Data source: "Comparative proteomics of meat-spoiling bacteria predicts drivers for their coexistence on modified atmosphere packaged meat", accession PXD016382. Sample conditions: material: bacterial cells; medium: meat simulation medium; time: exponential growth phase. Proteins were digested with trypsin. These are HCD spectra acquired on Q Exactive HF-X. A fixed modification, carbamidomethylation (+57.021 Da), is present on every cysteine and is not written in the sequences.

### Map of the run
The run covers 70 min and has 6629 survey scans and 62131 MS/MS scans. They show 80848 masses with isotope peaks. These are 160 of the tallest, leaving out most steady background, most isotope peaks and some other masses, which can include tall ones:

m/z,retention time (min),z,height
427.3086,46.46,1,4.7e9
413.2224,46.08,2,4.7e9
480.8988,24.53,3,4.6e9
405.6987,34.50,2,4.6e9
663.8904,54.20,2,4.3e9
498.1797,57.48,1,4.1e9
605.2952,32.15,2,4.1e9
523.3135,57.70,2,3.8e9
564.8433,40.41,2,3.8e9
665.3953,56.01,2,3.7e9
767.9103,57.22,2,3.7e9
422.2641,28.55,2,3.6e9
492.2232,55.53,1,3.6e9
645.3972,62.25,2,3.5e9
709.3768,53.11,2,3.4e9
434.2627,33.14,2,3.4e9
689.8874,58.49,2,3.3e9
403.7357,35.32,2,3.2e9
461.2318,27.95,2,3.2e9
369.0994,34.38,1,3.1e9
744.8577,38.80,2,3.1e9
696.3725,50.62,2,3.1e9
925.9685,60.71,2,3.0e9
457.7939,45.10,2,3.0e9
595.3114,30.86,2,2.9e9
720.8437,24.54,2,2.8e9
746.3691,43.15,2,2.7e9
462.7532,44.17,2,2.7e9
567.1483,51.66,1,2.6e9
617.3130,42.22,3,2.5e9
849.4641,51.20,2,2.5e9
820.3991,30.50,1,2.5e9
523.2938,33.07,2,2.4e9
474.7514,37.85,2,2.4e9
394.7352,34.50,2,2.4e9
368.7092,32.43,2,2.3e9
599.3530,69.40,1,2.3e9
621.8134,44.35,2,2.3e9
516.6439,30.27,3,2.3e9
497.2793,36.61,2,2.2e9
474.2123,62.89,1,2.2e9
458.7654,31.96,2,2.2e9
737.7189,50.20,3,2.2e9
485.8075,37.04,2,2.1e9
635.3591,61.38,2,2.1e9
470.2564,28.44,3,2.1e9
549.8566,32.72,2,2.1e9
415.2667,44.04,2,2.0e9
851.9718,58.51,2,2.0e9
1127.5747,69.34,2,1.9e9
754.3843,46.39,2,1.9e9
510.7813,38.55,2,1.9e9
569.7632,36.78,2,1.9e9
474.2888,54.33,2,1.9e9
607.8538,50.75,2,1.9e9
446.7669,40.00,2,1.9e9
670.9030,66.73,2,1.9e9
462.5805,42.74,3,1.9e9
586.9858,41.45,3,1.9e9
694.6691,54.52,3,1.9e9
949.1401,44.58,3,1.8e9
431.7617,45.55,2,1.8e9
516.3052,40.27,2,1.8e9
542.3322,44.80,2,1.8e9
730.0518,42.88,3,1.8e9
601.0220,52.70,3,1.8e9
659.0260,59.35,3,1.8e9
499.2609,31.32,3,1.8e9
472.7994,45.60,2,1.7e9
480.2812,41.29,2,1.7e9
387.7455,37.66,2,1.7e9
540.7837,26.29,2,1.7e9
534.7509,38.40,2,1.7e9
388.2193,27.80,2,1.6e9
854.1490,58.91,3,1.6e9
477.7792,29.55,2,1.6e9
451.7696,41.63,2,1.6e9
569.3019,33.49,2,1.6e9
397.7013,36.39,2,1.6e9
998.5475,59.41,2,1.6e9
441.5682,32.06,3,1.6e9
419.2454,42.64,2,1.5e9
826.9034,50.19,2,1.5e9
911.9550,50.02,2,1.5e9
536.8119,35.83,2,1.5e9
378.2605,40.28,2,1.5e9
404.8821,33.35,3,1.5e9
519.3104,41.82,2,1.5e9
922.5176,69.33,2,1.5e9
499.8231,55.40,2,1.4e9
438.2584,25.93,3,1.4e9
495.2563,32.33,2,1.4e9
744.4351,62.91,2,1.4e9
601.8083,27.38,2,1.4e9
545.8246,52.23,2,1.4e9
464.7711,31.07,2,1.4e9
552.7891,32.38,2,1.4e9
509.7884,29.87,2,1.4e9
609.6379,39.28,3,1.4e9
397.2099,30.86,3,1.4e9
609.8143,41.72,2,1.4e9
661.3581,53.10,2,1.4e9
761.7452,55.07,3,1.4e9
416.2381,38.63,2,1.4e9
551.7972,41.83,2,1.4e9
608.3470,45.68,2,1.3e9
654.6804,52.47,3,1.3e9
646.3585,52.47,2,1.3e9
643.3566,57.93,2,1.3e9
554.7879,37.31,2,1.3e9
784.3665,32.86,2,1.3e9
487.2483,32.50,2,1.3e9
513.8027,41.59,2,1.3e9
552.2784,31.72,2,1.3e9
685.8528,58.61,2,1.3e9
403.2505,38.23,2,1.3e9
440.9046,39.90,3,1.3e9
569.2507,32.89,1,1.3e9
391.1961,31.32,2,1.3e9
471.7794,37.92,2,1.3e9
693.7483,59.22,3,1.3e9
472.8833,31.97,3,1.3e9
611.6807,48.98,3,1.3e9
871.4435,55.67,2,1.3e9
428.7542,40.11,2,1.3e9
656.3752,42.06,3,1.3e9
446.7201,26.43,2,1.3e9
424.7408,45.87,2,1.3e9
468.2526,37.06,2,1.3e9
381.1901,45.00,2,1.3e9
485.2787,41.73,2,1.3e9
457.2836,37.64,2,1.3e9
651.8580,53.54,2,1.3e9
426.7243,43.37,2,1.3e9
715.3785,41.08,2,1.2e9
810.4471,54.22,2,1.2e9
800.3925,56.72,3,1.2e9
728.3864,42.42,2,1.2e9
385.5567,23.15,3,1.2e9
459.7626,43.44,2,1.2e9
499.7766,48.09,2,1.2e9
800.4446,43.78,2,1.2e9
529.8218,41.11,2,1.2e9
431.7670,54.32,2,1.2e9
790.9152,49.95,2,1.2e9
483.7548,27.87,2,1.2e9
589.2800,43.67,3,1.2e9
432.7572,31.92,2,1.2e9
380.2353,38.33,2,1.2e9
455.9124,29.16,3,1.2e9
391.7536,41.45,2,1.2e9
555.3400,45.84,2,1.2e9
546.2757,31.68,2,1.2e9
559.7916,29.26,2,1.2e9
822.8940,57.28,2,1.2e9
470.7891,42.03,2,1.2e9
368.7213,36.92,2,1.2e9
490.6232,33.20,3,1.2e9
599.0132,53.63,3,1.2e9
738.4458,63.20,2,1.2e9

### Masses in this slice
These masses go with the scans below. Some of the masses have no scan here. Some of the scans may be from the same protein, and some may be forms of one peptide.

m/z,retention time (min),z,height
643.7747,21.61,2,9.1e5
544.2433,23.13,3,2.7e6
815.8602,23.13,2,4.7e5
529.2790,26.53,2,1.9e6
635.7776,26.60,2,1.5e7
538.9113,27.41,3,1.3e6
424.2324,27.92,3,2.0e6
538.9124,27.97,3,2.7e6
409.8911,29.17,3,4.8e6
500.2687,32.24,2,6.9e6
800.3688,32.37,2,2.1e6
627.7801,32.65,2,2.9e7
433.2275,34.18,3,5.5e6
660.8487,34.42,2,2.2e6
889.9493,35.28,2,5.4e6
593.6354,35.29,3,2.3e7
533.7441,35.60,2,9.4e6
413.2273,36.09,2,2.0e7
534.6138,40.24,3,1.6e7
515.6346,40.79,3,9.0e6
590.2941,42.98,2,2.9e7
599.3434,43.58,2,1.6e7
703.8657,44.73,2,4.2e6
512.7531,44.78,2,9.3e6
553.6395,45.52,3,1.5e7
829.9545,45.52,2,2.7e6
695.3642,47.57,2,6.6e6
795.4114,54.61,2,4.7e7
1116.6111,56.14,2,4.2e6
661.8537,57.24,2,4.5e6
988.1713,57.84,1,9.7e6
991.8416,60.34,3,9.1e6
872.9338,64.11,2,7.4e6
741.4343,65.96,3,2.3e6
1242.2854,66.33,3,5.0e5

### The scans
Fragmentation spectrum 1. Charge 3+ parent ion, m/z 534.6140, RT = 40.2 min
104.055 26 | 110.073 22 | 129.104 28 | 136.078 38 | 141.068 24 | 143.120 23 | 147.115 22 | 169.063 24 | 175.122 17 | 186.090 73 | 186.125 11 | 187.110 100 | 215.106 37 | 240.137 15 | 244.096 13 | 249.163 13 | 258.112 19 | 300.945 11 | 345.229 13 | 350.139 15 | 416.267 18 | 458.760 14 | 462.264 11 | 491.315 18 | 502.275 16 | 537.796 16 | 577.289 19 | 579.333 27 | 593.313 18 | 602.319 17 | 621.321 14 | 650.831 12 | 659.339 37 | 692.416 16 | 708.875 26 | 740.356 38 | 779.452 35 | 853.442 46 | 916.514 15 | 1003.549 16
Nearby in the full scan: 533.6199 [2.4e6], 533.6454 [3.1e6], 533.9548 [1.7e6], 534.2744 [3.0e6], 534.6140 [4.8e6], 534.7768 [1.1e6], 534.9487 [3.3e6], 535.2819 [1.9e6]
Assignment: ANVNEASHSLYAGLR
Est. probability: 0.99
Source protein: Threonylcarbamoyl-AMP synthase (RAK27_01250, A0AAW9JRR7)
Matched peaks:
y1: 175.122
y3: 345.229
y4: 416.267
y5: 579.333
y6: 692.416
y7: 779.452
y8: 916.514
y8 2+: 458.760
y9: 1003.549
y9 2+: 502.275
y10 2+: 537.796
y11 2+: 602.319
y12 2+: 659.339
y13 2+: 708.875
b2: 186.090
y11-H2O 2+: 593.313
y12-NH3 2+: 650.831
b2-NH3: 169.063
internal-NE: 244.096
immonium H: 110.073
immonium Y: 136.078

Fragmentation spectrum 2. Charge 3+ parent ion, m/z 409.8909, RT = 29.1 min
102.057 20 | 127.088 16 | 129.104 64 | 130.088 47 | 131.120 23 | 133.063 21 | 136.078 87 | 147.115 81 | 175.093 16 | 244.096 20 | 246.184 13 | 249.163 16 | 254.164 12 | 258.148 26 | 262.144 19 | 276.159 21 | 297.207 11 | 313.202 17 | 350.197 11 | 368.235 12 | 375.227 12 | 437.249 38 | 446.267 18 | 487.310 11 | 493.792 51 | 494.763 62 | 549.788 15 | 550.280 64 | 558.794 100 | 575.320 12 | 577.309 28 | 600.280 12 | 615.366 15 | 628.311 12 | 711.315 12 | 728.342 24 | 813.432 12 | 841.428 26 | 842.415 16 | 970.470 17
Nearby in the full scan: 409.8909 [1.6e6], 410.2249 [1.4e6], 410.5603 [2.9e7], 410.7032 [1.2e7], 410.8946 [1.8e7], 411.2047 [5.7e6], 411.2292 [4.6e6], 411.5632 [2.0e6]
Assignment: KEKEDLSNHK
Est. probability: 0.30
Source protein: YhaN AAA domain-containing protein (CNY62_03330, A0A1D2LVH4, Brochothrix thermosphacta), if the peptide is right
Matched peaks:
y1: 147.115
y7: 842.415
y9 2+: 550.280
b2: 258.148
y1-NH3: 130.088
b3-H2O: 368.235

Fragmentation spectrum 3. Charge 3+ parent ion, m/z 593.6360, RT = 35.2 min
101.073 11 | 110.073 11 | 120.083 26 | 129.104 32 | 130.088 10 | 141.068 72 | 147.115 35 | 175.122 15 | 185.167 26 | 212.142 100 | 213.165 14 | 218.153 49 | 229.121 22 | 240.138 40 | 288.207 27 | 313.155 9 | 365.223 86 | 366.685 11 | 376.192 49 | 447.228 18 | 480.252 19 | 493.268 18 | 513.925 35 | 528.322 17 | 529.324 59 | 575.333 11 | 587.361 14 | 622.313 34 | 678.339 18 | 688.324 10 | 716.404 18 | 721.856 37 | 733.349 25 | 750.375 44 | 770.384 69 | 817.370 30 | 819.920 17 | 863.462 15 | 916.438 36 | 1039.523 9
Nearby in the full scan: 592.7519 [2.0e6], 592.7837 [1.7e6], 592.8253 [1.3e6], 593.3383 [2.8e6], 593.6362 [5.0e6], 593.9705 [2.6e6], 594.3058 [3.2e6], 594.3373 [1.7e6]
Assignment: SDEKEVEVIQESSTAK
Est. probability: 0.99
Source protein: YutD family protein (RAK27_00070, A0AAW9JXW3)
Matched peaks:
y1: 147.115
y2: 218.153
y5: 493.268
y6: 622.313
y7: 750.375
y8: 863.462
b6: 688.324
b7: 817.370
b8: 916.438
y1-H2O: 129.104
y1-NH3: 130.088
y7-NH3: 733.349
y7-H2O 2+: 366.685
immonium Q: 101.073

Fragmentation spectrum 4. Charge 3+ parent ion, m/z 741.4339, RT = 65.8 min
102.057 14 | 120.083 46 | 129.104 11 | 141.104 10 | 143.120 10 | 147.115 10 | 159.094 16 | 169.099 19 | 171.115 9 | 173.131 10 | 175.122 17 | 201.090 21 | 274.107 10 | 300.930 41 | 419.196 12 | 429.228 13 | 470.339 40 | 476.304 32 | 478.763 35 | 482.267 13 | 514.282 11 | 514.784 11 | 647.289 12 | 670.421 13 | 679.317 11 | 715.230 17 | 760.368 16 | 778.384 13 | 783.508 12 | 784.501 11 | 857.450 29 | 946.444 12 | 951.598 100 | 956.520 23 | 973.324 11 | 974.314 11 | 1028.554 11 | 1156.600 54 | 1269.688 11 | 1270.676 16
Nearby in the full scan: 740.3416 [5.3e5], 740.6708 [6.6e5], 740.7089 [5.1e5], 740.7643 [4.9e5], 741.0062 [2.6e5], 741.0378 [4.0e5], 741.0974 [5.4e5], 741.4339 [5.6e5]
Assignment: REELESLVAEIPAIAEPLIK selected as M+2
Est. probability: 0.90
Source protein: Threonylcarbamoyl-AMP synthase (RAK27_01250, A0AAW9JRR7)
Matched peaks:
y1: 147.115
y4: 470.339
y6: 670.421
y7: 783.508
y9: 951.598
y9 2+: 476.304
b7: 857.450
b7 2+: 429.228
b8: 956.520
b8 2+: 478.763
b9 2+: 514.282
b10: 1156.600
b11: 1269.688
y1-H2O: 129.104
internal-PA-CO: 141.104
internal-VA-CO: 143.120
internal-PA: 169.099
internal-VA: 171.115
internal-AE: 201.090
internal-PAIAE: 482.267
immonium E: 102.057
b9 2+ isotope: 514.784

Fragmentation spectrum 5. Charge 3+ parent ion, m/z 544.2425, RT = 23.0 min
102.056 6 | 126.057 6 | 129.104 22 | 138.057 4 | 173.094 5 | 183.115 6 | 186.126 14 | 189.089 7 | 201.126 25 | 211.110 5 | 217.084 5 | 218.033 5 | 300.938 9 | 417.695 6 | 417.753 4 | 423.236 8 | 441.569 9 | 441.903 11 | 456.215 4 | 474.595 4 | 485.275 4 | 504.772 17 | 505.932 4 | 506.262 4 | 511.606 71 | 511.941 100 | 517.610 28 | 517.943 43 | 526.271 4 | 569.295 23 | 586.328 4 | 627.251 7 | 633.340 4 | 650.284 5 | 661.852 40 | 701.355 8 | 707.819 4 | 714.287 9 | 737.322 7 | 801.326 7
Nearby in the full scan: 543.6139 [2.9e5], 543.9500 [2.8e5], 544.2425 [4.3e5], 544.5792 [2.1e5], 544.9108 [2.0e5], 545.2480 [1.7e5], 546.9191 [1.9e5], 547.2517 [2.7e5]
Assignment: SEKLQDESSDAM[Oxidation]M[Oxidation]K
Est. probability: 0.90
Source protein: LXG domain-containing protein (RAK27_02910, A0AAW9JZ42)
Matched peaks:
y5: 627.251
y6: 714.287
y7: 801.326
y12 2+: 707.819
b2: 217.084
b3 2+: 173.094
b5: 586.328
b6: 701.355
y1-H2O: 129.104
y6-CH4SO: 650.284
y7-CH4SO: 737.322
b5-NH3: 569.295
a2: 189.089
immonium E: 102.056

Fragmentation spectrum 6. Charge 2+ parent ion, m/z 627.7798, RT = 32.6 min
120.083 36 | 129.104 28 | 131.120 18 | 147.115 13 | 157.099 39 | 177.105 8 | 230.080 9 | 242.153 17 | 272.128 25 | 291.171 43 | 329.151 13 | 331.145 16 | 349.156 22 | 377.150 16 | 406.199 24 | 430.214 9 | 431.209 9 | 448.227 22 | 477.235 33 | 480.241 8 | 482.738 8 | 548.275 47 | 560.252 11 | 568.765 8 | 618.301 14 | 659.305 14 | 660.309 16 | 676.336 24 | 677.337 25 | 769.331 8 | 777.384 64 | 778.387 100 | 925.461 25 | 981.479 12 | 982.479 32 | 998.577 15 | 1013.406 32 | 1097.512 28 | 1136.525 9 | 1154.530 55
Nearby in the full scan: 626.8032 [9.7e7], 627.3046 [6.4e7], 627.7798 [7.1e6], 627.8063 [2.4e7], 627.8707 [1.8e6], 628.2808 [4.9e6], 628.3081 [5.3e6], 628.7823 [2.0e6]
Assignment: LQDESSDAMMK
Est. probability: 0.90
Source protein: LXG domain-containing protein (RAK27_02910, A0AAW9JZ42)
Matched peaks:
y1: 147.115
y7: 769.331
y9: 1013.406
b2: 242.153

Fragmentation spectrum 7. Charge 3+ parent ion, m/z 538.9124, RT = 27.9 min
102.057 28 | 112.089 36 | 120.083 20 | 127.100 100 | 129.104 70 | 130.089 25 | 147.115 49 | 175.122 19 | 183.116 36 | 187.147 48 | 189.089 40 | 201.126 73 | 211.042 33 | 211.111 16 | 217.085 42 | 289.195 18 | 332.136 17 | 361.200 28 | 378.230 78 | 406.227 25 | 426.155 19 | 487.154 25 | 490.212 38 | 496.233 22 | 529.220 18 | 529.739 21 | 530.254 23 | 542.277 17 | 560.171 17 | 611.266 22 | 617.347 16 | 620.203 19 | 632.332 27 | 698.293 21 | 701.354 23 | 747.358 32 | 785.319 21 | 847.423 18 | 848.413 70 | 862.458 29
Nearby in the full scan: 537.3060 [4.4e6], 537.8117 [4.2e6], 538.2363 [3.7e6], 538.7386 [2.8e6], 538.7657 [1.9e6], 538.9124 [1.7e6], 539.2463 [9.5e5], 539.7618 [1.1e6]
Assignment: SEKLQDESSDAMM[Oxidation]K
Est. probability: 0.45
Could also be: SEKLQDESSDAM[Oxidation]MK [0.45]
Source protein: LXG domain-containing protein (RAK27_02910, A0AAW9JZ42)
Matched peaks for the first candidate:
y1: 147.115
y4: 496.233
y5: 611.266
y6: 698.293
b2: 217.085
b6: 701.354
y1-H2O: 129.104
y1-NH3: 130.089
a2: 189.089
immonium E: 102.057

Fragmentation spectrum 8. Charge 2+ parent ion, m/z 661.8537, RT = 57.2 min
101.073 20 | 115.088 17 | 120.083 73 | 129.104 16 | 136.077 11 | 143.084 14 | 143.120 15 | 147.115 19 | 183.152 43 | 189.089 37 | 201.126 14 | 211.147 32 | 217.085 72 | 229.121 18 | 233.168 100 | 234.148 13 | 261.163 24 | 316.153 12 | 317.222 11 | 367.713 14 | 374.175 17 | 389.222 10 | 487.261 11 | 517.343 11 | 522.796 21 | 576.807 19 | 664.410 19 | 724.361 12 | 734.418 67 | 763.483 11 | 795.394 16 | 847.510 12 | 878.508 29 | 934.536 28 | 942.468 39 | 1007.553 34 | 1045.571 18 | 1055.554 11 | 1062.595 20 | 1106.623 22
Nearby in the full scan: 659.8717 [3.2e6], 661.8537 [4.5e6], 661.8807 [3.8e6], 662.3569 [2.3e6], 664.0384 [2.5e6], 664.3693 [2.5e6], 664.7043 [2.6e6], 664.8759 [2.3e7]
Assignment: SEVEDVFSLGLK
Est. probability: 0.99
Source protein: Threonylcarbamoyl-AMP synthase (RAK27_01250, A0AAW9JRR7)
Matched peaks:
y1: 147.115
y3: 317.222
y5: 517.343
y6: 664.410
y7: 763.483
y8: 878.508
y9: 1007.553
y10: 1106.623
b2: 217.085
b3: 316.153
y1-H2O: 129.104
a2: 189.089
immonium F: 120.083
Another precursor seems to contribute: GIPLFAGDYLEK (2+, m/z 661.87): y6 724.361, y7 795.394, y8 942.468, y9 1055.554

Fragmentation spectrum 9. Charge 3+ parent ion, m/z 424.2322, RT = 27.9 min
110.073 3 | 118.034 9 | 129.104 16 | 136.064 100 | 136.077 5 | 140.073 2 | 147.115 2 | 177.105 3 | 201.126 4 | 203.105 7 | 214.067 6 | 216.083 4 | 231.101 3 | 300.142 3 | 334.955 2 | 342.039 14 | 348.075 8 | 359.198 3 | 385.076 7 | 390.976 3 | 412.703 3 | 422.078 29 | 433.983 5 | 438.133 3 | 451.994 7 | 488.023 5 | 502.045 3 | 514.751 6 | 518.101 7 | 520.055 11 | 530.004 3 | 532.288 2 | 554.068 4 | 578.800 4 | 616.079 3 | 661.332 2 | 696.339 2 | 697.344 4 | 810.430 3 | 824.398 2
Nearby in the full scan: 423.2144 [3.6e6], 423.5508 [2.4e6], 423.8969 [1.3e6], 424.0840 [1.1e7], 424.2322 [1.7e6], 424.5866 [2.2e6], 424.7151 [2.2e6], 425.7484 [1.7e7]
Assignment: LKGFYEDKNR selected as M+1
Est. probability: 0.90
Source protein: YutD family protein (RAK27_00070, A0AAW9JXW3)
Matched peaks:
y4: 532.288
y5: 661.332
y6: 824.398
y6 2+: 412.703
y8 2+: 514.751
y9 2+: 578.800
immonium Y: 136.077

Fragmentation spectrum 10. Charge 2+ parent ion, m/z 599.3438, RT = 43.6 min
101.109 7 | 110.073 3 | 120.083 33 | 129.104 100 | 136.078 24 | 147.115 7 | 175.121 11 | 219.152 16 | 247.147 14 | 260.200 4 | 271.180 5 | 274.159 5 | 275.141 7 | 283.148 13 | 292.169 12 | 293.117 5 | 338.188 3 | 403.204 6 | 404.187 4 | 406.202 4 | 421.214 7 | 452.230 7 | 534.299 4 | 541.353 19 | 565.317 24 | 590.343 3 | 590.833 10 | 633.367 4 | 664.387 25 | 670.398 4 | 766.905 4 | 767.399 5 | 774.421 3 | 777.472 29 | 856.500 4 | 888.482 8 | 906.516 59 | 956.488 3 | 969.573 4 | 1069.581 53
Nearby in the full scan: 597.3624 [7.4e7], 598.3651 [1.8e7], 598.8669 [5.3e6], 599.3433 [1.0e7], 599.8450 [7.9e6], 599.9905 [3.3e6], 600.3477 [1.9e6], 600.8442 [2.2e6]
Assignment: KYELVLNYR
Est. probability: 0.99
Source protein: YutD family protein (RAK27_00070, A0AAW9JXW3)
Matched peaks:
y1: 175.121
y2: 338.188
y3: 452.230
y4: 565.317
y5: 664.387
y6: 777.472
y7: 906.516
y8: 1069.581
b2: 292.169
b3: 421.214
b4: 534.299
b5: 633.367
b2-H2O: 274.159
b2-NH3: 275.141
b3-H2O: 403.204
b3-NH3: 404.187
a1: 101.109
precursor-H2O 2+: 590.343
precursor-NH3 2+: 590.833
internal-YE: 293.117
internal-YEL: 406.202
immonium Y: 136.078

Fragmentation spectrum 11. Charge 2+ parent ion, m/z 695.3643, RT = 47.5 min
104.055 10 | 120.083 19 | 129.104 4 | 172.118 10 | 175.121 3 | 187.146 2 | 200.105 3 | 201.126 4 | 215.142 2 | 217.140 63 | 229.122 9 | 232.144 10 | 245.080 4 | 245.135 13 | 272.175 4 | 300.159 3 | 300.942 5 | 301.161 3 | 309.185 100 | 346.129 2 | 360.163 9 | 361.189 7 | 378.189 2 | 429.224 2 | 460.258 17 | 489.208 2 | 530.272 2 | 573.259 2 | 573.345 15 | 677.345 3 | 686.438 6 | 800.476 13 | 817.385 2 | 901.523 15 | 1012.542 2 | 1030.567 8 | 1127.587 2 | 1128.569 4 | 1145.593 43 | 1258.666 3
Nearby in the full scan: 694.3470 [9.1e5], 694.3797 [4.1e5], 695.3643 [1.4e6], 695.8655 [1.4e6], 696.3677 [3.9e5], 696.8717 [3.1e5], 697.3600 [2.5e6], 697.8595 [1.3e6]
Assignment: MIDETNLIVEGR
Est. probability: 0.99
Source protein: YutD family protein (RAK27_00070, A0AAW9JXW3)
Matched peaks:
y1: 175.121
y2: 232.144
y3: 361.189
y4: 460.258
y5: 573.345
y6: 686.438
y7: 800.476
y8: 901.523
y9: 1030.567
y10: 1145.593
b2: 245.135
b3: 360.163
b4: 489.208
b7: 817.385
y10-H2O: 1127.587
y10-NH3: 1128.569
a2: 217.140
internal-ID-CO: 201.126
internal-ID: 229.122
internal-DE: 245.080
internal-DET: 346.129
immonium M: 104.055

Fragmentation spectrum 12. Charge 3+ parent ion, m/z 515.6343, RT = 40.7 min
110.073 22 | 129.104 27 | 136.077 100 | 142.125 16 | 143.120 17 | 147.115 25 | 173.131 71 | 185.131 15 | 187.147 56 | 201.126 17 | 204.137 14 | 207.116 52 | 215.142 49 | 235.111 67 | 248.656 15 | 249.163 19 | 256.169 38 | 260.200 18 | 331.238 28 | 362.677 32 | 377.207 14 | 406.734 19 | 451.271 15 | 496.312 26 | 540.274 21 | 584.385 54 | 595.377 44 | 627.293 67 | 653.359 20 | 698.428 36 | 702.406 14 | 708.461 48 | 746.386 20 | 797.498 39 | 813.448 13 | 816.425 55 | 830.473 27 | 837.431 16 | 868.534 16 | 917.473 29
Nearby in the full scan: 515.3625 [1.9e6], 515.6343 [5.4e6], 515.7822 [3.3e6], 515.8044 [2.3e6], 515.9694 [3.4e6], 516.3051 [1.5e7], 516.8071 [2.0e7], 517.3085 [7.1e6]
Assignment: GRPSDNPLIVHIAR
Est. probability: 0.90
Source protein: Threonylcarbamoyl-AMP synthase (RAK27_01250, A0AAW9JRR7)
Matched peaks:
y4 2+: 248.656
y5: 595.377
y6: 708.461
b6: 627.293
b7 2+: 362.677
b8: 837.431
immonium H: 110.073
Another precursor seems to contribute: YAVNPAIVGK (2+, m/z 516.31): y1 147.115, y2 204.137, b2 235.111, y6 584.385, y7 698.428, y8 797.498, y9 868.534

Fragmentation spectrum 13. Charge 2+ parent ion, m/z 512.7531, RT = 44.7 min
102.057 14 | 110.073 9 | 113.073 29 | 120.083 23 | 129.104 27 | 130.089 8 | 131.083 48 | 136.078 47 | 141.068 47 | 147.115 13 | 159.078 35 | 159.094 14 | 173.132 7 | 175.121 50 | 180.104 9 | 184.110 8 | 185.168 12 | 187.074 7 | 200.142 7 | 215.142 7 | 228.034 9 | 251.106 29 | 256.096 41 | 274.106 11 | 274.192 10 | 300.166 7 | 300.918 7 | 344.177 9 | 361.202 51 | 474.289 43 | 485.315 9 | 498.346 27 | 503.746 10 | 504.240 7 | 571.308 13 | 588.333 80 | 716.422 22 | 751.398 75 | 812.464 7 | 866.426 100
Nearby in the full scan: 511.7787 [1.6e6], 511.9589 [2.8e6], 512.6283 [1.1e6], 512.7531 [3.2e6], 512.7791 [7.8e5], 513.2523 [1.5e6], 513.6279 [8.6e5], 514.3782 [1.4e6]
Assignment: GTDYNLWR
Est. probability: 0.99
Source protein: Threonylcarbamoyl-AMP synthase (RAK27_01250, A0AAW9JRR7)
Matched peaks:
y1: 175.121
y2: 361.202
y3: 474.289
y4: 588.333
y5: 751.398
y6: 866.426
b2: 159.078
b3: 274.106
y2-NH3: 344.177
y4-NH3: 571.308
b2-H2O: 141.068
b3-H2O: 256.096
a2: 131.083
precursor-H2O 2+: 503.746
precursor-NH3 2+: 504.240
immonium Y: 136.078
immonium W: 159.094

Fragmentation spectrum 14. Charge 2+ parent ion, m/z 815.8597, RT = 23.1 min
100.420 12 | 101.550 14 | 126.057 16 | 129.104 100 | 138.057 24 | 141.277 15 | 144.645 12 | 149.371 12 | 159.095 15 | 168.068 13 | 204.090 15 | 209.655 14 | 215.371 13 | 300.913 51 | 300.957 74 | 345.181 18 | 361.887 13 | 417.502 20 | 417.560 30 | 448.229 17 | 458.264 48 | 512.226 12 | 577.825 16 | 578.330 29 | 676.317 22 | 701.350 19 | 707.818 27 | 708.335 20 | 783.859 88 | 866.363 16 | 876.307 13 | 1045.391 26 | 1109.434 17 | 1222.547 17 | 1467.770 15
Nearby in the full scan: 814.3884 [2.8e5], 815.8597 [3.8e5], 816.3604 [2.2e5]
Assignment: SEKLQDESSDAM[Oxidation]M[Oxidation]K
Est. probability: 0.90
Source protein: LXG domain-containing protein (RAK27_02910, A0AAW9JZ42)
Matched peaks:
y4: 512.226
y9: 1045.391
y12 2+: 707.818
b3: 345.181
b4: 458.264
b6: 701.350
y1-H2O: 129.104
y4-CH4SO: 448.229
y8-CH4SO: 866.363
precursor-CH4SO 2+: 783.859

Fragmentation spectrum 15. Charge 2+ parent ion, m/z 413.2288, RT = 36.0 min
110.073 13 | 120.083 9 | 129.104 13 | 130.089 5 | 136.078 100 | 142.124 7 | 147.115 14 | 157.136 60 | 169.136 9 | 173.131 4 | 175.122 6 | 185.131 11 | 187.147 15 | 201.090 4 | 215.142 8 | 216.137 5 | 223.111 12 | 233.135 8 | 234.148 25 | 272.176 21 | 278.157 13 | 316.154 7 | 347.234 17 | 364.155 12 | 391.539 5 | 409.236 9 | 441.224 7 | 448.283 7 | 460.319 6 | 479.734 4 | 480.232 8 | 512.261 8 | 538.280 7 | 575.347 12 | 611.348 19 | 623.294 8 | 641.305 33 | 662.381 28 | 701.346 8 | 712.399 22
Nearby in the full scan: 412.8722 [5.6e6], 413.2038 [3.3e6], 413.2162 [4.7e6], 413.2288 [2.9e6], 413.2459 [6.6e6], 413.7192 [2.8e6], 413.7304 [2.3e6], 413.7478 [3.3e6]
Assignment: YSDILSK
Est. probability: 0.98
Source protein: YutD family protein (RAK27_00070, A0AAW9JXW3)
Matched peaks:
y1: 147.115
y2: 234.148
y3: 347.234
y4: 460.319
y5: 575.347
y6: 662.381
y1-H2O: 129.104
y1-NH3: 130.089
y2-H2O: 216.137
a2: 223.111
internal-SDI: 316.154
immonium Y: 136.078

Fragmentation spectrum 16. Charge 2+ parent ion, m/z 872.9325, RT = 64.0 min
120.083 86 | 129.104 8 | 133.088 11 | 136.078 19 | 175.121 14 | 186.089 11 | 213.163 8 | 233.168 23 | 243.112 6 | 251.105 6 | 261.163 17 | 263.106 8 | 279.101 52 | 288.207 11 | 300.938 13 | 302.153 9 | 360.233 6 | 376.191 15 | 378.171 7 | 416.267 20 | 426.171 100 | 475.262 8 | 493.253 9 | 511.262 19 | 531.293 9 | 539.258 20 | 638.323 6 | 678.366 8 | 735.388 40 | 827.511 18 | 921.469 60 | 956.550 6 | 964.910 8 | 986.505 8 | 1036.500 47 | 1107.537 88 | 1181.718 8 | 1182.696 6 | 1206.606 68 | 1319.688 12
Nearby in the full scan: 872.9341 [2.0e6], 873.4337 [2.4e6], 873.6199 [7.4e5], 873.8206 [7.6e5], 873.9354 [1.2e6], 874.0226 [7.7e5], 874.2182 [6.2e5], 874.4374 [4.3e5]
Assignment: YDFIVADWGFDQLR
Est. probability: 0.99
Source protein: YutD family protein (RAK27_00070, A0AAW9JXW3)
Matched peaks:
y1: 175.121
y2: 288.207
y3: 416.267
y4: 531.293
y5: 678.366
y6: 735.388
y7: 921.469
y8: 1036.500
y9: 1107.537
y10: 1206.606
y11: 1319.688
b2: 279.101
b3: 426.171
b4: 539.258
b5: 638.323
a2: 251.105
a4: 511.262
internal-IV: 213.163
internal-FI-CO: 233.168
internal-FI: 261.163
internal-DF: 263.106
internal-FIV: 360.233
internal-DFI: 376.191
internal-DFIV: 475.262
immonium F: 120.083
immonium Y: 136.078

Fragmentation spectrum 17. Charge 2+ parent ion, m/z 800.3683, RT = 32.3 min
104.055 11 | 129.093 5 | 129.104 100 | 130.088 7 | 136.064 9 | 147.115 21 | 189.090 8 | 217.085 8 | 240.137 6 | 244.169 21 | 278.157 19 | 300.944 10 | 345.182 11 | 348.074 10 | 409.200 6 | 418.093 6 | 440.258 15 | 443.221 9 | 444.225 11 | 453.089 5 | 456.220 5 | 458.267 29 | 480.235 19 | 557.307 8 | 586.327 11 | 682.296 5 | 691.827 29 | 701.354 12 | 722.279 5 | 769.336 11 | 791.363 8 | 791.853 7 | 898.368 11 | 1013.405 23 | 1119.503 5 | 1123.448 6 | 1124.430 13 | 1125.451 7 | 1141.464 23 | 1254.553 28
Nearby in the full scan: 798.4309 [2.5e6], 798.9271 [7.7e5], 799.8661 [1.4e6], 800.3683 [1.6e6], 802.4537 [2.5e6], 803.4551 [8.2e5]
Assignment: SEKLQDESSDAMMK selected as M+1
Est. probability: 0.99
Source protein: LXG domain-containing protein (RAK27_02910, A0AAW9JZ42)
Matched peaks:
y1: 147.115
y2: 278.157
y3: 409.200
y4: 480.235
y6: 682.296
y7: 769.336
y8: 898.368
y9: 1013.405
y10: 1141.464
y11: 1254.553
y12 2+: 691.827
b2: 217.085
b3: 345.182
b4: 458.267
b5: 586.327
b6: 701.354
b10: 1119.503
y1-H2O: 129.104
y1-NH3: 130.088
y10-H2O: 1123.448
y10-NH3: 1124.430
b4-H2O: 440.258
a2: 189.090
immonium M: 104.055

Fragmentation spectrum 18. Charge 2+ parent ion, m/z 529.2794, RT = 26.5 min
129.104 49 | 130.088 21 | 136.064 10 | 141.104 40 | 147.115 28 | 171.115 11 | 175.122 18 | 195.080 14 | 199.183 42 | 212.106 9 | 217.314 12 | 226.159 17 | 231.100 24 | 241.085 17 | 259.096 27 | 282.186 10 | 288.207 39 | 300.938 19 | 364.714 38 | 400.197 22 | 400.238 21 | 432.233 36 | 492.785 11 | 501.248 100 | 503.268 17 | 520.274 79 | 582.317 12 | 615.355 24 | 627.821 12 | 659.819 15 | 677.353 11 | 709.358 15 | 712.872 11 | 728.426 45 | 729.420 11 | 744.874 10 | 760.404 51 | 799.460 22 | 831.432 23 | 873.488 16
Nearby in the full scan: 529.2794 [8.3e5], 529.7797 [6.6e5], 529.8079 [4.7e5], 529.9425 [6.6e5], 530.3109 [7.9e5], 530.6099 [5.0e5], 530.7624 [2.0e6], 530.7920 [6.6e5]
Assignment: EEAPKAPGMK
Est. probability: 0.99
Source protein: Threonylcarbamoyl-AMP synthase (RAK27_01250, A0AAW9JRR7)
Matched peaks:
y1: 147.115
y4: 432.233
y5: 503.268
y7: 728.426
y7 2+: 364.714
y8: 799.460
y8 2+: 400.238
b2: 259.096
y1-H2O: 129.104
y1-NH3: 130.088
b2-H2O: 241.085
a2: 231.100
precursor-H2O 2+: 520.274
internal-PKAPGM: 582.317

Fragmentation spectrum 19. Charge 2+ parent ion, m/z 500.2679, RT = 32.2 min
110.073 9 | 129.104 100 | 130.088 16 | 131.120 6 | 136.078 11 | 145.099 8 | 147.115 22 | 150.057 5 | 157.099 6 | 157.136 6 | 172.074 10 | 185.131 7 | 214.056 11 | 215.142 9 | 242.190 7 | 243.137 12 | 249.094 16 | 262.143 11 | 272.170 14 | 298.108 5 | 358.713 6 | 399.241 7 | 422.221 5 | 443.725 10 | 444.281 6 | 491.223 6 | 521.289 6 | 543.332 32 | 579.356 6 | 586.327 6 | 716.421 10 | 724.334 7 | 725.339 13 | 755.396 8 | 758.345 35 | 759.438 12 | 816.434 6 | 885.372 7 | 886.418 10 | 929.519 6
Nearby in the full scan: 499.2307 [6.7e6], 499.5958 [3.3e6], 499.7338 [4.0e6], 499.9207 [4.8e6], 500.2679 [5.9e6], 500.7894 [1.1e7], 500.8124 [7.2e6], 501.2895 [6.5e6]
Assignment: LKGFYEDK
Est. probability: 0.98
Source protein: YutD family protein (RAK27_00070, A0AAW9JXW3)
Matched peaks:
y1: 147.115
y2: 262.143
y6: 758.345
y7 2+: 443.725
b2: 242.190
y1-H2O: 129.104
y1-NH3: 130.088
immonium Y: 136.078
Another precursor seems to contribute: GNIHVYAVK (2+, m/z 500.79): b2 172.074, b4 422.221, b5 521.289, y5 579.356, y6 716.421, b7 755.396

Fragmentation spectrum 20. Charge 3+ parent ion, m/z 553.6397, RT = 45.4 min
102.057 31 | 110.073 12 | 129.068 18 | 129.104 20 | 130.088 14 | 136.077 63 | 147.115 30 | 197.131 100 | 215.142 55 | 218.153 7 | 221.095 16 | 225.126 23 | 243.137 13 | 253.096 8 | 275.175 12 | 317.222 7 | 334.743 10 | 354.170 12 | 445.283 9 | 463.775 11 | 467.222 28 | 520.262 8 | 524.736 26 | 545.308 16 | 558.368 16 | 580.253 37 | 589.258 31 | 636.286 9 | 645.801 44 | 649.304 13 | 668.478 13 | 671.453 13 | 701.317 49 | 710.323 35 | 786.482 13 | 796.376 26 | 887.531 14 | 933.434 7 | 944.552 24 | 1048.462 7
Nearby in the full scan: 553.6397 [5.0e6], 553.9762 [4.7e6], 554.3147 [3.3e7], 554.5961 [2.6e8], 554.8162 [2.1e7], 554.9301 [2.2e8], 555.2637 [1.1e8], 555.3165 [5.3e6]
Assignment: YTHYAPEEPVILVK
Est. probability: 0.90
Source protein: Threonylcarbamoyl-AMP synthase (RAK27_01250, A0AAW9JRR7)
Matched peaks:
y1: 147.115
y6: 668.478
y6 2+: 334.743
b5: 636.286
y1-H2O: 129.104
y1-NH3: 130.088
immonium E: 102.057
immonium H: 110.073
immonium Y: 136.077
Another precursor seems to contribute: YGTDLIQAVK (2+, m/z 554.31): b2 221.095, y3 317.222, y4 445.283, y5 558.368, y6 671.453, y7 786.482, y8 887.531, y9 944.552

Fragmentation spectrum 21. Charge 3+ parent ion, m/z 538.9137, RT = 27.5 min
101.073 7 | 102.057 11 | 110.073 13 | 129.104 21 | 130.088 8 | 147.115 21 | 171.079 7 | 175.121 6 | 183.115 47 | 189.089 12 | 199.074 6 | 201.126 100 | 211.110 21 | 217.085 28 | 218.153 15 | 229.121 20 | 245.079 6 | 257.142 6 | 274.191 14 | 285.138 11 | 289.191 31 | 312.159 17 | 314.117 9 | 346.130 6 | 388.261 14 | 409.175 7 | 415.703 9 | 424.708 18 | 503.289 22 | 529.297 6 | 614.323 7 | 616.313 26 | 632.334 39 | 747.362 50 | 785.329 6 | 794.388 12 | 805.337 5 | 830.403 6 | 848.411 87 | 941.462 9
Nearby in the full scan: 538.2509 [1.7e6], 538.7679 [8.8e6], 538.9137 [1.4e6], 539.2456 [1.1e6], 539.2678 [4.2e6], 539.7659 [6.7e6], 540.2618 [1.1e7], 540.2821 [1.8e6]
Assignment: SEKLQDESSDAM[Oxidation]MK
Est. probability: 0.30
Could also be: SEKLQDESSDAMM[Oxidation]K [0.25]
Source protein: LXG domain-containing protein (RAK27_02910, A0AAW9JZ42), if the peptide is right
Matched peaks for the first candidate:
y1: 147.115
y7: 785.329
b2: 217.085
b7: 830.403
b7 2+: 415.703
y1-H2O: 129.104
y1-NH3: 130.088
b2-H2O: 199.074
a2: 189.089
immonium Q: 101.073
immonium E: 102.057
Another precursor seems to contribute: EVTDEDVAAK (2+, m/z 538.77): y2 218.153, b2 229.121, y3 289.191, y4 388.261, y5 503.289, y6 632.334, y7 747.362, y8 848.411

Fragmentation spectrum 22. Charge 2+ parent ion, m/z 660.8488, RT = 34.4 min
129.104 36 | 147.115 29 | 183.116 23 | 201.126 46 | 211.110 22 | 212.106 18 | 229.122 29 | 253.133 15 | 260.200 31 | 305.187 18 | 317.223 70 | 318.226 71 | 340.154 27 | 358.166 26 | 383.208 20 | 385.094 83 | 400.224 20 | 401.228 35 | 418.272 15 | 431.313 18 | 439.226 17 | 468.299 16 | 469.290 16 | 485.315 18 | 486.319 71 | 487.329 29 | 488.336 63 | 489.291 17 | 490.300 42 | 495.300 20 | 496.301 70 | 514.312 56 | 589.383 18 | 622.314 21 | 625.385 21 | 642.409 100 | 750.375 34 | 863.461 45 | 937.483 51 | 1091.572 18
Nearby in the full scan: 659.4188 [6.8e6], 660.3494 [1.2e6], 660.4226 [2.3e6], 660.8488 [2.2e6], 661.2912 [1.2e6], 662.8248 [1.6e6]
Assignment: EVEVIQESSTAK selected as M+1
Est. probability: 0.99
Source protein: YutD family protein (RAK27_00070, A0AAW9JXW3)
Matched peaks:
y1: 147.115
y6: 622.314
y7: 750.375
y8: 863.461
y10: 1091.572
b2: 229.122
b3: 358.166
y1-H2O: 129.104
b2-H2O: 211.110
b3-H2O: 340.154
b4-H2O: 439.226
a2: 201.126

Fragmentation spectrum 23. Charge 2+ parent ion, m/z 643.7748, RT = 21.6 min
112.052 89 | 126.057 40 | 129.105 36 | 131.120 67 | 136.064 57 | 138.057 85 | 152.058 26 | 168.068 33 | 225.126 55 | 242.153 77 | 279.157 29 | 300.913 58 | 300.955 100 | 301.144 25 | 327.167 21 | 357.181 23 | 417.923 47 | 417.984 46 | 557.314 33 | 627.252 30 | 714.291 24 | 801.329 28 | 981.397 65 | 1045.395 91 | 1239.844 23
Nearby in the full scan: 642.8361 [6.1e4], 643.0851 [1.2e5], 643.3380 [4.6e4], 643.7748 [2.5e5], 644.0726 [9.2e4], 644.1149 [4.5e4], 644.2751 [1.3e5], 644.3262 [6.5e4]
Compared with scan 6, the neutral mass is about 31.99 Da heavier. Recurring here: that scan's b2. Shifted by that mass: that scan's y7 to 801.329, y9 to 1045.395.
Assignment: LQDESSDAM[Oxidation]M[Oxidation]K
Est. probability: 0.90
Source protein: LXG domain-containing protein (RAK27_02910, A0AAW9JZ42)
Matched peaks:
y5: 627.252
y6: 714.291
y7: 801.329
y9: 1045.395
b2: 242.153
b3: 357.181
y1-H2O: 129.105
y9-CH4SO: 981.397
b2-NH3: 225.126

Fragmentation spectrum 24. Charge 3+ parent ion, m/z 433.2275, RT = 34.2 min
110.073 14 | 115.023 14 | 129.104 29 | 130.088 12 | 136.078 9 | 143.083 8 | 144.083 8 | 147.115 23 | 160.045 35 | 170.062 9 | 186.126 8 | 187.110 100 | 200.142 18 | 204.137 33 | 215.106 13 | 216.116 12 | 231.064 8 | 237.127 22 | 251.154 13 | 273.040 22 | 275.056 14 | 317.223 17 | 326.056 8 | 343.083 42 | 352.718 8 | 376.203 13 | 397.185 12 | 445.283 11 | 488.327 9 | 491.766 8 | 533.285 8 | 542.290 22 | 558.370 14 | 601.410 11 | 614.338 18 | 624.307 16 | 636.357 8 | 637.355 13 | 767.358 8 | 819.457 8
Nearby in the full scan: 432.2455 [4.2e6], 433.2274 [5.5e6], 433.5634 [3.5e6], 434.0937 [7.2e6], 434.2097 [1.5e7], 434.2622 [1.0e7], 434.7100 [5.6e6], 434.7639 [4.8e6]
Assignment: DVTYDHHLIGK
Est. probability: 0.99
Source protein: Threonylcarbamoyl-AMP synthase (RAK27_01250, A0AAW9JRR7)
Matched peaks:
y1: 147.115
y2: 204.137
y3: 317.223
y6 2+: 352.718
y7: 819.457
y8 2+: 491.766
y9 2+: 542.290
b2: 215.106
y1-H2O: 129.104
y1-NH3: 130.088
y2-H2O: 186.126
y9-H2O 2+: 533.285
a2: 187.110
internal-HL: 251.154
immonium H: 110.073
immonium Y: 136.078

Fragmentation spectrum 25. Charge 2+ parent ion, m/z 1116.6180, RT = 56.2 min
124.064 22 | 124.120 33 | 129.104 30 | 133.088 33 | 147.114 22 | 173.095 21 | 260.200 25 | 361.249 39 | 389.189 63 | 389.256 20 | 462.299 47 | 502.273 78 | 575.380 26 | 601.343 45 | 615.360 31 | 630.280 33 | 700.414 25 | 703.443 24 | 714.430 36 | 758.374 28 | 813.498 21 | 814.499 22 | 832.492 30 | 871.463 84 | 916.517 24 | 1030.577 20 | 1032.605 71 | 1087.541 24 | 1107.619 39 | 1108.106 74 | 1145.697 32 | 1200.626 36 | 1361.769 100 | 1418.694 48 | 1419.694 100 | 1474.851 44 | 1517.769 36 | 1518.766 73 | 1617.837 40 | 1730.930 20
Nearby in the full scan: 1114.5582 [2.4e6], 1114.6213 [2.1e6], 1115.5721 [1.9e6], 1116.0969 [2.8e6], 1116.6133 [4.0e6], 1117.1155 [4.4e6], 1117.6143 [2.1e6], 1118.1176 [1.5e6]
Assignment: TALDNDKISEISIEQLTTIK
Est. probability: 0.99
Source protein: LXG domain-containing protein (RAK27_02910, A0AAW9JZ42)
Matched peaks:
y1: 147.114
y2: 260.200
y3: 361.249
y4: 462.299
y5: 575.380
y6: 703.443
y7: 832.492
y9: 1032.605
y10: 1145.697
y12: 1361.769
y13: 1474.851
y16 2+: 916.517
y18 2+: 1030.577
b2: 173.095
b6: 630.280
b7: 758.374
b8: 871.463
b10: 1087.541
b11: 1200.626
y1-H2O: 129.104
precursor-H2O 2+: 1107.619
precursor-NH3 2+: 1108.106
Another precursor seems to contribute: IPYQLVVGDNEVEEASVTIR (2+, m/z 1116.10): y3 389.256, b4 502.273, b5 615.360, b6 714.430, b7 813.498, y13 1418.694, y14 1517.769

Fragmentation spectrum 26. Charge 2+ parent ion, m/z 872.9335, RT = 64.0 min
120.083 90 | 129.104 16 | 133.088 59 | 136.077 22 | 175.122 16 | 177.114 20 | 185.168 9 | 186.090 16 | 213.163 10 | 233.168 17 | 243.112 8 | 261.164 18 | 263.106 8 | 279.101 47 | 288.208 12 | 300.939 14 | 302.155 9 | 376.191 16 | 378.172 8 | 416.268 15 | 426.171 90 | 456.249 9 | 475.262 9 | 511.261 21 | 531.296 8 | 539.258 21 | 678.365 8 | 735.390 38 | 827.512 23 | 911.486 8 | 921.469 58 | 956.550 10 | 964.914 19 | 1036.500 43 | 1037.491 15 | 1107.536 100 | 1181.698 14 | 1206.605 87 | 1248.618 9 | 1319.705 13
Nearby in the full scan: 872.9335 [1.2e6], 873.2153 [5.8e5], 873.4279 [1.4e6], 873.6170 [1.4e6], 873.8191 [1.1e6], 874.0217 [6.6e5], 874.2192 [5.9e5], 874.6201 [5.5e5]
Same precursor as scan 16 and at about the same time. The peaks in common include scan 16's y4, y5, y6, y7, y8, y9, y10 and y11.
Assignment: YDFIVADWGFDQLR
Est. probability: 0.99
Source protein: YutD family protein (RAK27_00070, A0AAW9JXW3)
Matched peaks:
y1: 175.122
y2: 288.208
y3: 416.268
y4: 531.296
y5: 678.365
y6: 735.390
y7: 921.469
y8: 1036.500
y9: 1107.536
y10: 1206.605
y11: 1319.705
b2: 279.101
b3: 426.171
b4: 539.258
a4: 511.261
internal-IV-CO: 185.168
internal-IV: 213.163
internal-FI-CO: 233.168
internal-FI: 261.164
internal-DF: 263.106
internal-DFI: 376.191
internal-DFIV: 475.262
immonium F: 120.083
immonium Y: 136.077

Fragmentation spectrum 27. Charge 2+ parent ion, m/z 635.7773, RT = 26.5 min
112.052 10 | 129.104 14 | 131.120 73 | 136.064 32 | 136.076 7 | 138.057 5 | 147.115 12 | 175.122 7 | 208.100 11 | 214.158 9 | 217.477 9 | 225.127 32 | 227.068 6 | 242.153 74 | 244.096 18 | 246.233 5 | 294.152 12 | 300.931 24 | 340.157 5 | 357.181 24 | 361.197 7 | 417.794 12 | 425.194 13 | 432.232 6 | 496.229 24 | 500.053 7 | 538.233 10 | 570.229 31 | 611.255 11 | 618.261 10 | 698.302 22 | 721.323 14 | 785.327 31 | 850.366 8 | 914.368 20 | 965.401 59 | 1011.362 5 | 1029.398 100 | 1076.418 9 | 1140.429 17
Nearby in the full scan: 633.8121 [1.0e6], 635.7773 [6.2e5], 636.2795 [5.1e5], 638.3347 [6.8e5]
Against scan 23, this peptide measures about 16.00 Da lighter. Recurring here: that scan's b2 and b3. Moved by the same mass: scan 23's y5 to 611.255, y7 to 785.327, y9 to 1029.398.
Assignment: LQDESSDAMM[Oxidation]K
Est. probability: 0.95
Source protein: LXG domain-containing protein (RAK27_02910, A0AAW9JZ42)
Matched peaks:
y1: 147.115
y2: 294.152
y3: 425.194
y4: 496.229
y5: 611.255
y7: 785.327
y8: 914.368
y9: 1029.398
b2: 242.153
b3: 357.181
y1-H2O: 129.104
y3-CH4SO: 361.197
y4-CH4SO: 432.232
y7-CH4SO: 721.323
y8-CH4SO: 850.366
y9-CH4SO: 965.401
y10-NH3: 1140.429
y10-H2O 2+: 570.229
b2-NH3: 225.127
b3-NH3: 340.157
a2: 214.158
internal-QD: 244.096

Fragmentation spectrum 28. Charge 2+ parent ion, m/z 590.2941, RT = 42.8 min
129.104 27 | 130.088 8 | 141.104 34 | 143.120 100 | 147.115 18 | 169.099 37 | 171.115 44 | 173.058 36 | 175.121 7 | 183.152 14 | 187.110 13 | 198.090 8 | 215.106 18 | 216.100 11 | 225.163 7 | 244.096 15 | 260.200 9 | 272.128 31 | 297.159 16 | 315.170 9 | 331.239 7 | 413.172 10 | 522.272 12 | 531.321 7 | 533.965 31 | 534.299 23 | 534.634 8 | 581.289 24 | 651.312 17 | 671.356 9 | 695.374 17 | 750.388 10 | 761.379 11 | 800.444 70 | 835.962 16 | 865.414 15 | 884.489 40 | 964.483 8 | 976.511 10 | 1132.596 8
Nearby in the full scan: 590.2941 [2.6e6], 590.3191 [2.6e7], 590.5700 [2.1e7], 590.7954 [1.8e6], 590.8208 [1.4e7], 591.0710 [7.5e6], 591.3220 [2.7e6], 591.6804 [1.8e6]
Assignment: QSVDVEAFER
Est. probability: 0.99
Source protein: LXG domain-containing protein (RAK27_02910, A0AAW9JZ42)
Matched peaks:
y1: 175.121
y4: 522.272
y5: 651.312
y6: 750.388
y7: 865.414
y8: 964.483
b2: 216.100
b3: 315.170
b2-H2O: 198.090
b3-H2O: 297.159
b4-NH3: 413.172
precursor-H2O 2+: 581.289

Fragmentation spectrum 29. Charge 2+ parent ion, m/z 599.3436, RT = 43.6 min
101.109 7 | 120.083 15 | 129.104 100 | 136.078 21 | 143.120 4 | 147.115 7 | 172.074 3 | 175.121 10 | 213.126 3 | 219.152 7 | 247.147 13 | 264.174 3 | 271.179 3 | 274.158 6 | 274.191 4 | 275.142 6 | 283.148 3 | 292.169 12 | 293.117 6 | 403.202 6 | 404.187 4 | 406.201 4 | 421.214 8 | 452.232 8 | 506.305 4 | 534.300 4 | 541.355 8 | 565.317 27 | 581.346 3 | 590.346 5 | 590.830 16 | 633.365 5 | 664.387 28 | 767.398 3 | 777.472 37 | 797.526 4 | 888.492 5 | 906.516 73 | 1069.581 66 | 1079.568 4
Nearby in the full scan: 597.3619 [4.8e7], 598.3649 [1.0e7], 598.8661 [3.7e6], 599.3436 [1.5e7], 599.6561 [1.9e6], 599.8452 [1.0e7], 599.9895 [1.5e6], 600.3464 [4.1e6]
The same precursor as scan 10 and at about the same time. Shared peaks include scan 10's b5, y1, y3, y4, y5, y6, y7 and y8.
Assignment: KYELVLNYR
Est. probability: 0.99
Source protein: YutD family protein (RAK27_00070, A0AAW9JXW3)
Matched peaks:
y1: 175.121
y3: 452.232
y4: 565.317
y5: 664.387
y6: 777.472
y7: 906.516
y8: 1069.581
b2: 292.169
b3: 421.214
b4: 534.300
b5: 633.365
b2-H2O: 274.158
b2-NH3: 275.142
b3-H2O: 403.202
b3-NH3: 404.187
a1: 101.109
a2: 264.174
a4: 506.305
precursor-NH3 2+: 590.830
internal-YE: 293.117
internal-YEL: 406.201
immonium Y: 136.078

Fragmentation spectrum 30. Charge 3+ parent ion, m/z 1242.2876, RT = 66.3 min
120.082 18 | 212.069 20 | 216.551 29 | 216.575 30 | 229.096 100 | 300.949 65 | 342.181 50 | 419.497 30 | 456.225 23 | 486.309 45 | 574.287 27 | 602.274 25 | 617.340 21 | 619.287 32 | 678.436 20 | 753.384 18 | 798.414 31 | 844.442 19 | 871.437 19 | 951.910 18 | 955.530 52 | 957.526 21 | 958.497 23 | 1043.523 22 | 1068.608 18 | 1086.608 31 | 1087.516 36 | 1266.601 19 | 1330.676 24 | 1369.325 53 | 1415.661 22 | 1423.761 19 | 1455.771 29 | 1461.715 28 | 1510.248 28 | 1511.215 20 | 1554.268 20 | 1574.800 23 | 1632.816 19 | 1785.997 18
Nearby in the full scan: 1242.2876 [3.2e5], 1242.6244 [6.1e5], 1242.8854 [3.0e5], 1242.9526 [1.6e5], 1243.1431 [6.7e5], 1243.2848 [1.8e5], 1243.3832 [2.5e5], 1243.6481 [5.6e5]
Assignment: NNINYYIQAVNTAITDTEDNGELLNEHFEVIR selected as M+2
Est. probability: 0.30
Could also be: NNINYYIQAVNTAITDTEDN[Deamidated]GELLNEHFEVIR selected as M+1 [0.25]
Source protein: LXG domain-containing protein (RAK27_02910, A0AAW9JZ42), if the peptide is right
Matched peaks for the first candidate:
y8: 1043.523
y12: 1455.771
b2: 229.096
b3: 342.181
b4: 456.225
b5: 619.287
b2-NH3: 212.069
b5-NH3: 602.274
b13-H2O: 1461.715
b14-H2O: 1574.800
immonium F: 120.082

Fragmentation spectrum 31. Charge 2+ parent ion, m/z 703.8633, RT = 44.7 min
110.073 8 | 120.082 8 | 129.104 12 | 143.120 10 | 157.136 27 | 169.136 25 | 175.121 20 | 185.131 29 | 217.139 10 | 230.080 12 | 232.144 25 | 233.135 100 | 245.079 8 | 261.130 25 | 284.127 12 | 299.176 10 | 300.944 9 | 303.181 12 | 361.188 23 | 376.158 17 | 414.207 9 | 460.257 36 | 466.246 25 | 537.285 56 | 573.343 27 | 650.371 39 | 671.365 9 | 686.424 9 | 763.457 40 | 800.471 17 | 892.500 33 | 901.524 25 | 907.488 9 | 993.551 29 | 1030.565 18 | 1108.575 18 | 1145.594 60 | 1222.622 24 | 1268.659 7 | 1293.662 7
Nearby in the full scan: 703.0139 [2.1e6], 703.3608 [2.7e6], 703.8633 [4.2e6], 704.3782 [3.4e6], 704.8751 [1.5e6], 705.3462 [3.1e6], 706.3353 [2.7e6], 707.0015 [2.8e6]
Assignment: M[Oxidation]IDETNLIVEGR selected as M+1
Est. probability: 0.99
Source protein: YutD family protein (RAK27_00070, A0AAW9JXW3)
Matched peaks:
y1: 175.121
y2: 232.144
y3: 361.188
y4: 460.257
y5: 573.343
y6: 686.424
y7: 800.471
y8: 901.524
y9: 1030.565
y10: 1145.594
b2: 261.130
b3: 376.158
a2: 233.135
precursor-CH4SO 2+: 671.365
internal-DE: 245.079

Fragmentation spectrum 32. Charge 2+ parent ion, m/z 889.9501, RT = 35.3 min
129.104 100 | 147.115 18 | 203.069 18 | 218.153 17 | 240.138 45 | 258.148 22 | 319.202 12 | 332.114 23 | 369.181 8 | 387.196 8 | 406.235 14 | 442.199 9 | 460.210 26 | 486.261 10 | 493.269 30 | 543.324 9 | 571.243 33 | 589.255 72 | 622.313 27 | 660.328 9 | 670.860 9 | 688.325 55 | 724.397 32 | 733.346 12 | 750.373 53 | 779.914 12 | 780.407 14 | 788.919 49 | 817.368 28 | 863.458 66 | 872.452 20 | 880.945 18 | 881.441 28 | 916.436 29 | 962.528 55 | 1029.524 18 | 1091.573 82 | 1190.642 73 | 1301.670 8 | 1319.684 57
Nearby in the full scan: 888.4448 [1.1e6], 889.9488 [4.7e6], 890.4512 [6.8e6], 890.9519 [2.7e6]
Same neutral mass as scan 3, in a different charge state and at about the same time. Shared peaks include scan 3's b7, b8, y1, y2, y5, y6, y7 and y8.
Assignment: SDEKEVEVIQESSTAK
Est. probability: 0.99
Source protein: YutD family protein (RAK27_00070, A0AAW9JXW3)
Matched peaks:
y1: 147.115
y2: 218.153
y3: 319.202
y4: 406.235
y5: 493.269
y6: 622.313
y7: 750.373
y8: 863.458
y9: 962.528
y10: 1091.573
y11: 1190.642
y12: 1319.684
y13 2+: 724.397
y14 2+: 788.919
b2: 203.069
b3: 332.114
b4: 460.210
b5: 589.255
b6: 688.325
b7: 817.368
b8: 916.436
b9: 1029.524
y1-H2O: 129.104
y7-NH3: 733.346
y12-H2O: 1301.670
y14-H2O 2+: 779.914
y14-NH3 2+: 780.407
b4-H2O: 442.199
b5-H2O: 571.243
a6: 660.328
precursor-H2O 2+: 880.945
precursor-NH3 2+: 881.441
internal-EK-H2O: 240.138
internal-EK: 258.148
internal-EKEV: 486.261

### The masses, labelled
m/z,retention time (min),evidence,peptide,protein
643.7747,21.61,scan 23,LQDESSDAM[Oxidation]M[Oxidation]K,LXG domain-containing protein (A0AAW9JZ42)
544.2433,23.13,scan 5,SEKLQDESSDAM[Oxidation]M[Oxidation]K,LXG domain-containing protein (A0AAW9JZ42)
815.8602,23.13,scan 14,SEKLQDESSDAM[Oxidation]M[Oxidation]K,LXG domain-containing protein (A0AAW9JZ42)
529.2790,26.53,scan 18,EEAPKAPGMK,Threonylcarbamoyl-AMP synthase (A0AAW9JRR7)
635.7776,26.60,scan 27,LQDESSDAMM[Oxidation]K,LXG domain-containing protein (A0AAW9JZ42)
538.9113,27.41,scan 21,SEKLQDESSDAM[Oxidation]MK (only a guess),"LXG domain-containing protein (A0AAW9JZ42), if the peptide is right"
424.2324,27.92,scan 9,LKGFYEDKNR selected as M+1,YutD family protein (A0AAW9JXW3)
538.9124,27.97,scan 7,SEKLQDESSDAMM[Oxidation]K (site uncertain),LXG domain-containing protein (A0AAW9JZ42)
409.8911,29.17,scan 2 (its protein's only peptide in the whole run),KEKEDLSNHK (only a guess),"YhaN AAA domain-containing protein (A0A1D2LVH4), if the peptide is right (rests on one peptide)"
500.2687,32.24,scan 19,LKGFYEDK,YutD family protein (A0AAW9JXW3)
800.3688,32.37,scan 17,SEKLQDESSDAMMK selected as M+1,LXG domain-containing protein (A0AAW9JZ42)
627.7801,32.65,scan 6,LQDESSDAMMK,LXG domain-containing protein (A0AAW9JZ42)
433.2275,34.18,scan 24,DVTYDHHLIGK,Threonylcarbamoyl-AMP synthase (A0AAW9JRR7)
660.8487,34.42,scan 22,EVEVIQESSTAK selected as M+1,YutD family protein (A0AAW9JXW3)
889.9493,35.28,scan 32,SDEKEVEVIQESSTAK,YutD family protein (A0AAW9JXW3)
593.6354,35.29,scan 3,SDEKEVEVIQESSTAK,YutD family protein (A0AAW9JXW3)
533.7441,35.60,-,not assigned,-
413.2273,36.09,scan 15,YSDILSK,YutD family protein (A0AAW9JXW3)
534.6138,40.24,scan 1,ANVNEASHSLYAGLR,Threonylcarbamoyl-AMP synthase (A0AAW9JRR7)
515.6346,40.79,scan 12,GRPSDNPLIVHIAR,Threonylcarbamoyl-AMP synthase (A0AAW9JRR7)
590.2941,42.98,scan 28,QSVDVEAFER,LXG domain-containing protein (A0AAW9JZ42)
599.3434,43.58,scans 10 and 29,KYELVLNYR,YutD family protein (A0AAW9JXW3)
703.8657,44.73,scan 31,M[Oxidation]IDETNLIVEGR selected as M+1,YutD family protein (A0AAW9JXW3)
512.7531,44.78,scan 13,GTDYNLWR,Threonylcarbamoyl-AMP synthase (A0AAW9JRR7)
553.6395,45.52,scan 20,YTHYAPEEPVILVK,Threonylcarbamoyl-AMP synthase (A0AAW9JRR7)
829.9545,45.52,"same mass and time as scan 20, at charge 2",YTHYAPEEPVILVK,Threonylcarbamoyl-AMP synthase (A0AAW9JRR7)
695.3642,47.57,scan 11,MIDETNLIVEGR,YutD family protein (A0AAW9JXW3)
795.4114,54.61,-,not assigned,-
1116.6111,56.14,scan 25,TALDNDKISEISIEQLTTIK,LXG domain-containing protein (A0AAW9JZ42)
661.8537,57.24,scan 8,SEVEDVFSLGLK,Threonylcarbamoyl-AMP synthase (A0AAW9JRR7)
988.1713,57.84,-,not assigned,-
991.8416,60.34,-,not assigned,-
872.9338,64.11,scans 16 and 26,YDFIVADWGFDQLR,YutD family protein (A0AAW9JXW3)
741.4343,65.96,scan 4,REELESLVAEIPAIAEPLIK selected as M+2,Threonylcarbamoyl-AMP synthase (A0AAW9JRR7)
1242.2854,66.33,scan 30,NNINYYIQAVNTAITDTEDNGELLNEHFEVIR selected as M+2 (only a guess),"LXG domain-containing protein (A0AAW9JZ42), if the peptide is right"

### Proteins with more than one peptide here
- Scans 1, 4, 8, 12, 13, 18, 20 and 24: 8 peptides of Threonylcarbamoyl-AMP synthase (RAK27_01250, A0AAW9JRR7). These scans cover residues 52-85, 208-250 and 277-303 of its 340 residues.
- Scans 3, 9, 10, 11, 15, 16, 19, 22, 26, 29, 31 and 32: 8 peptides of YutD family protein (RAK27_00070, A0AAW9JXW3). These scans cover residues 2-17, 43-63 and 75-105 of its 245 residues.
- Scans 5, 6, 7, 14, 17, 23, 25, 27 and 28: 4 peptides of LXG domain-containing protein (RAK27_02910, A0AAW9JZ42). These scans cover residues 35-54 and 110-133 of its 143 residues. Scans 21 and 30 may belong here too.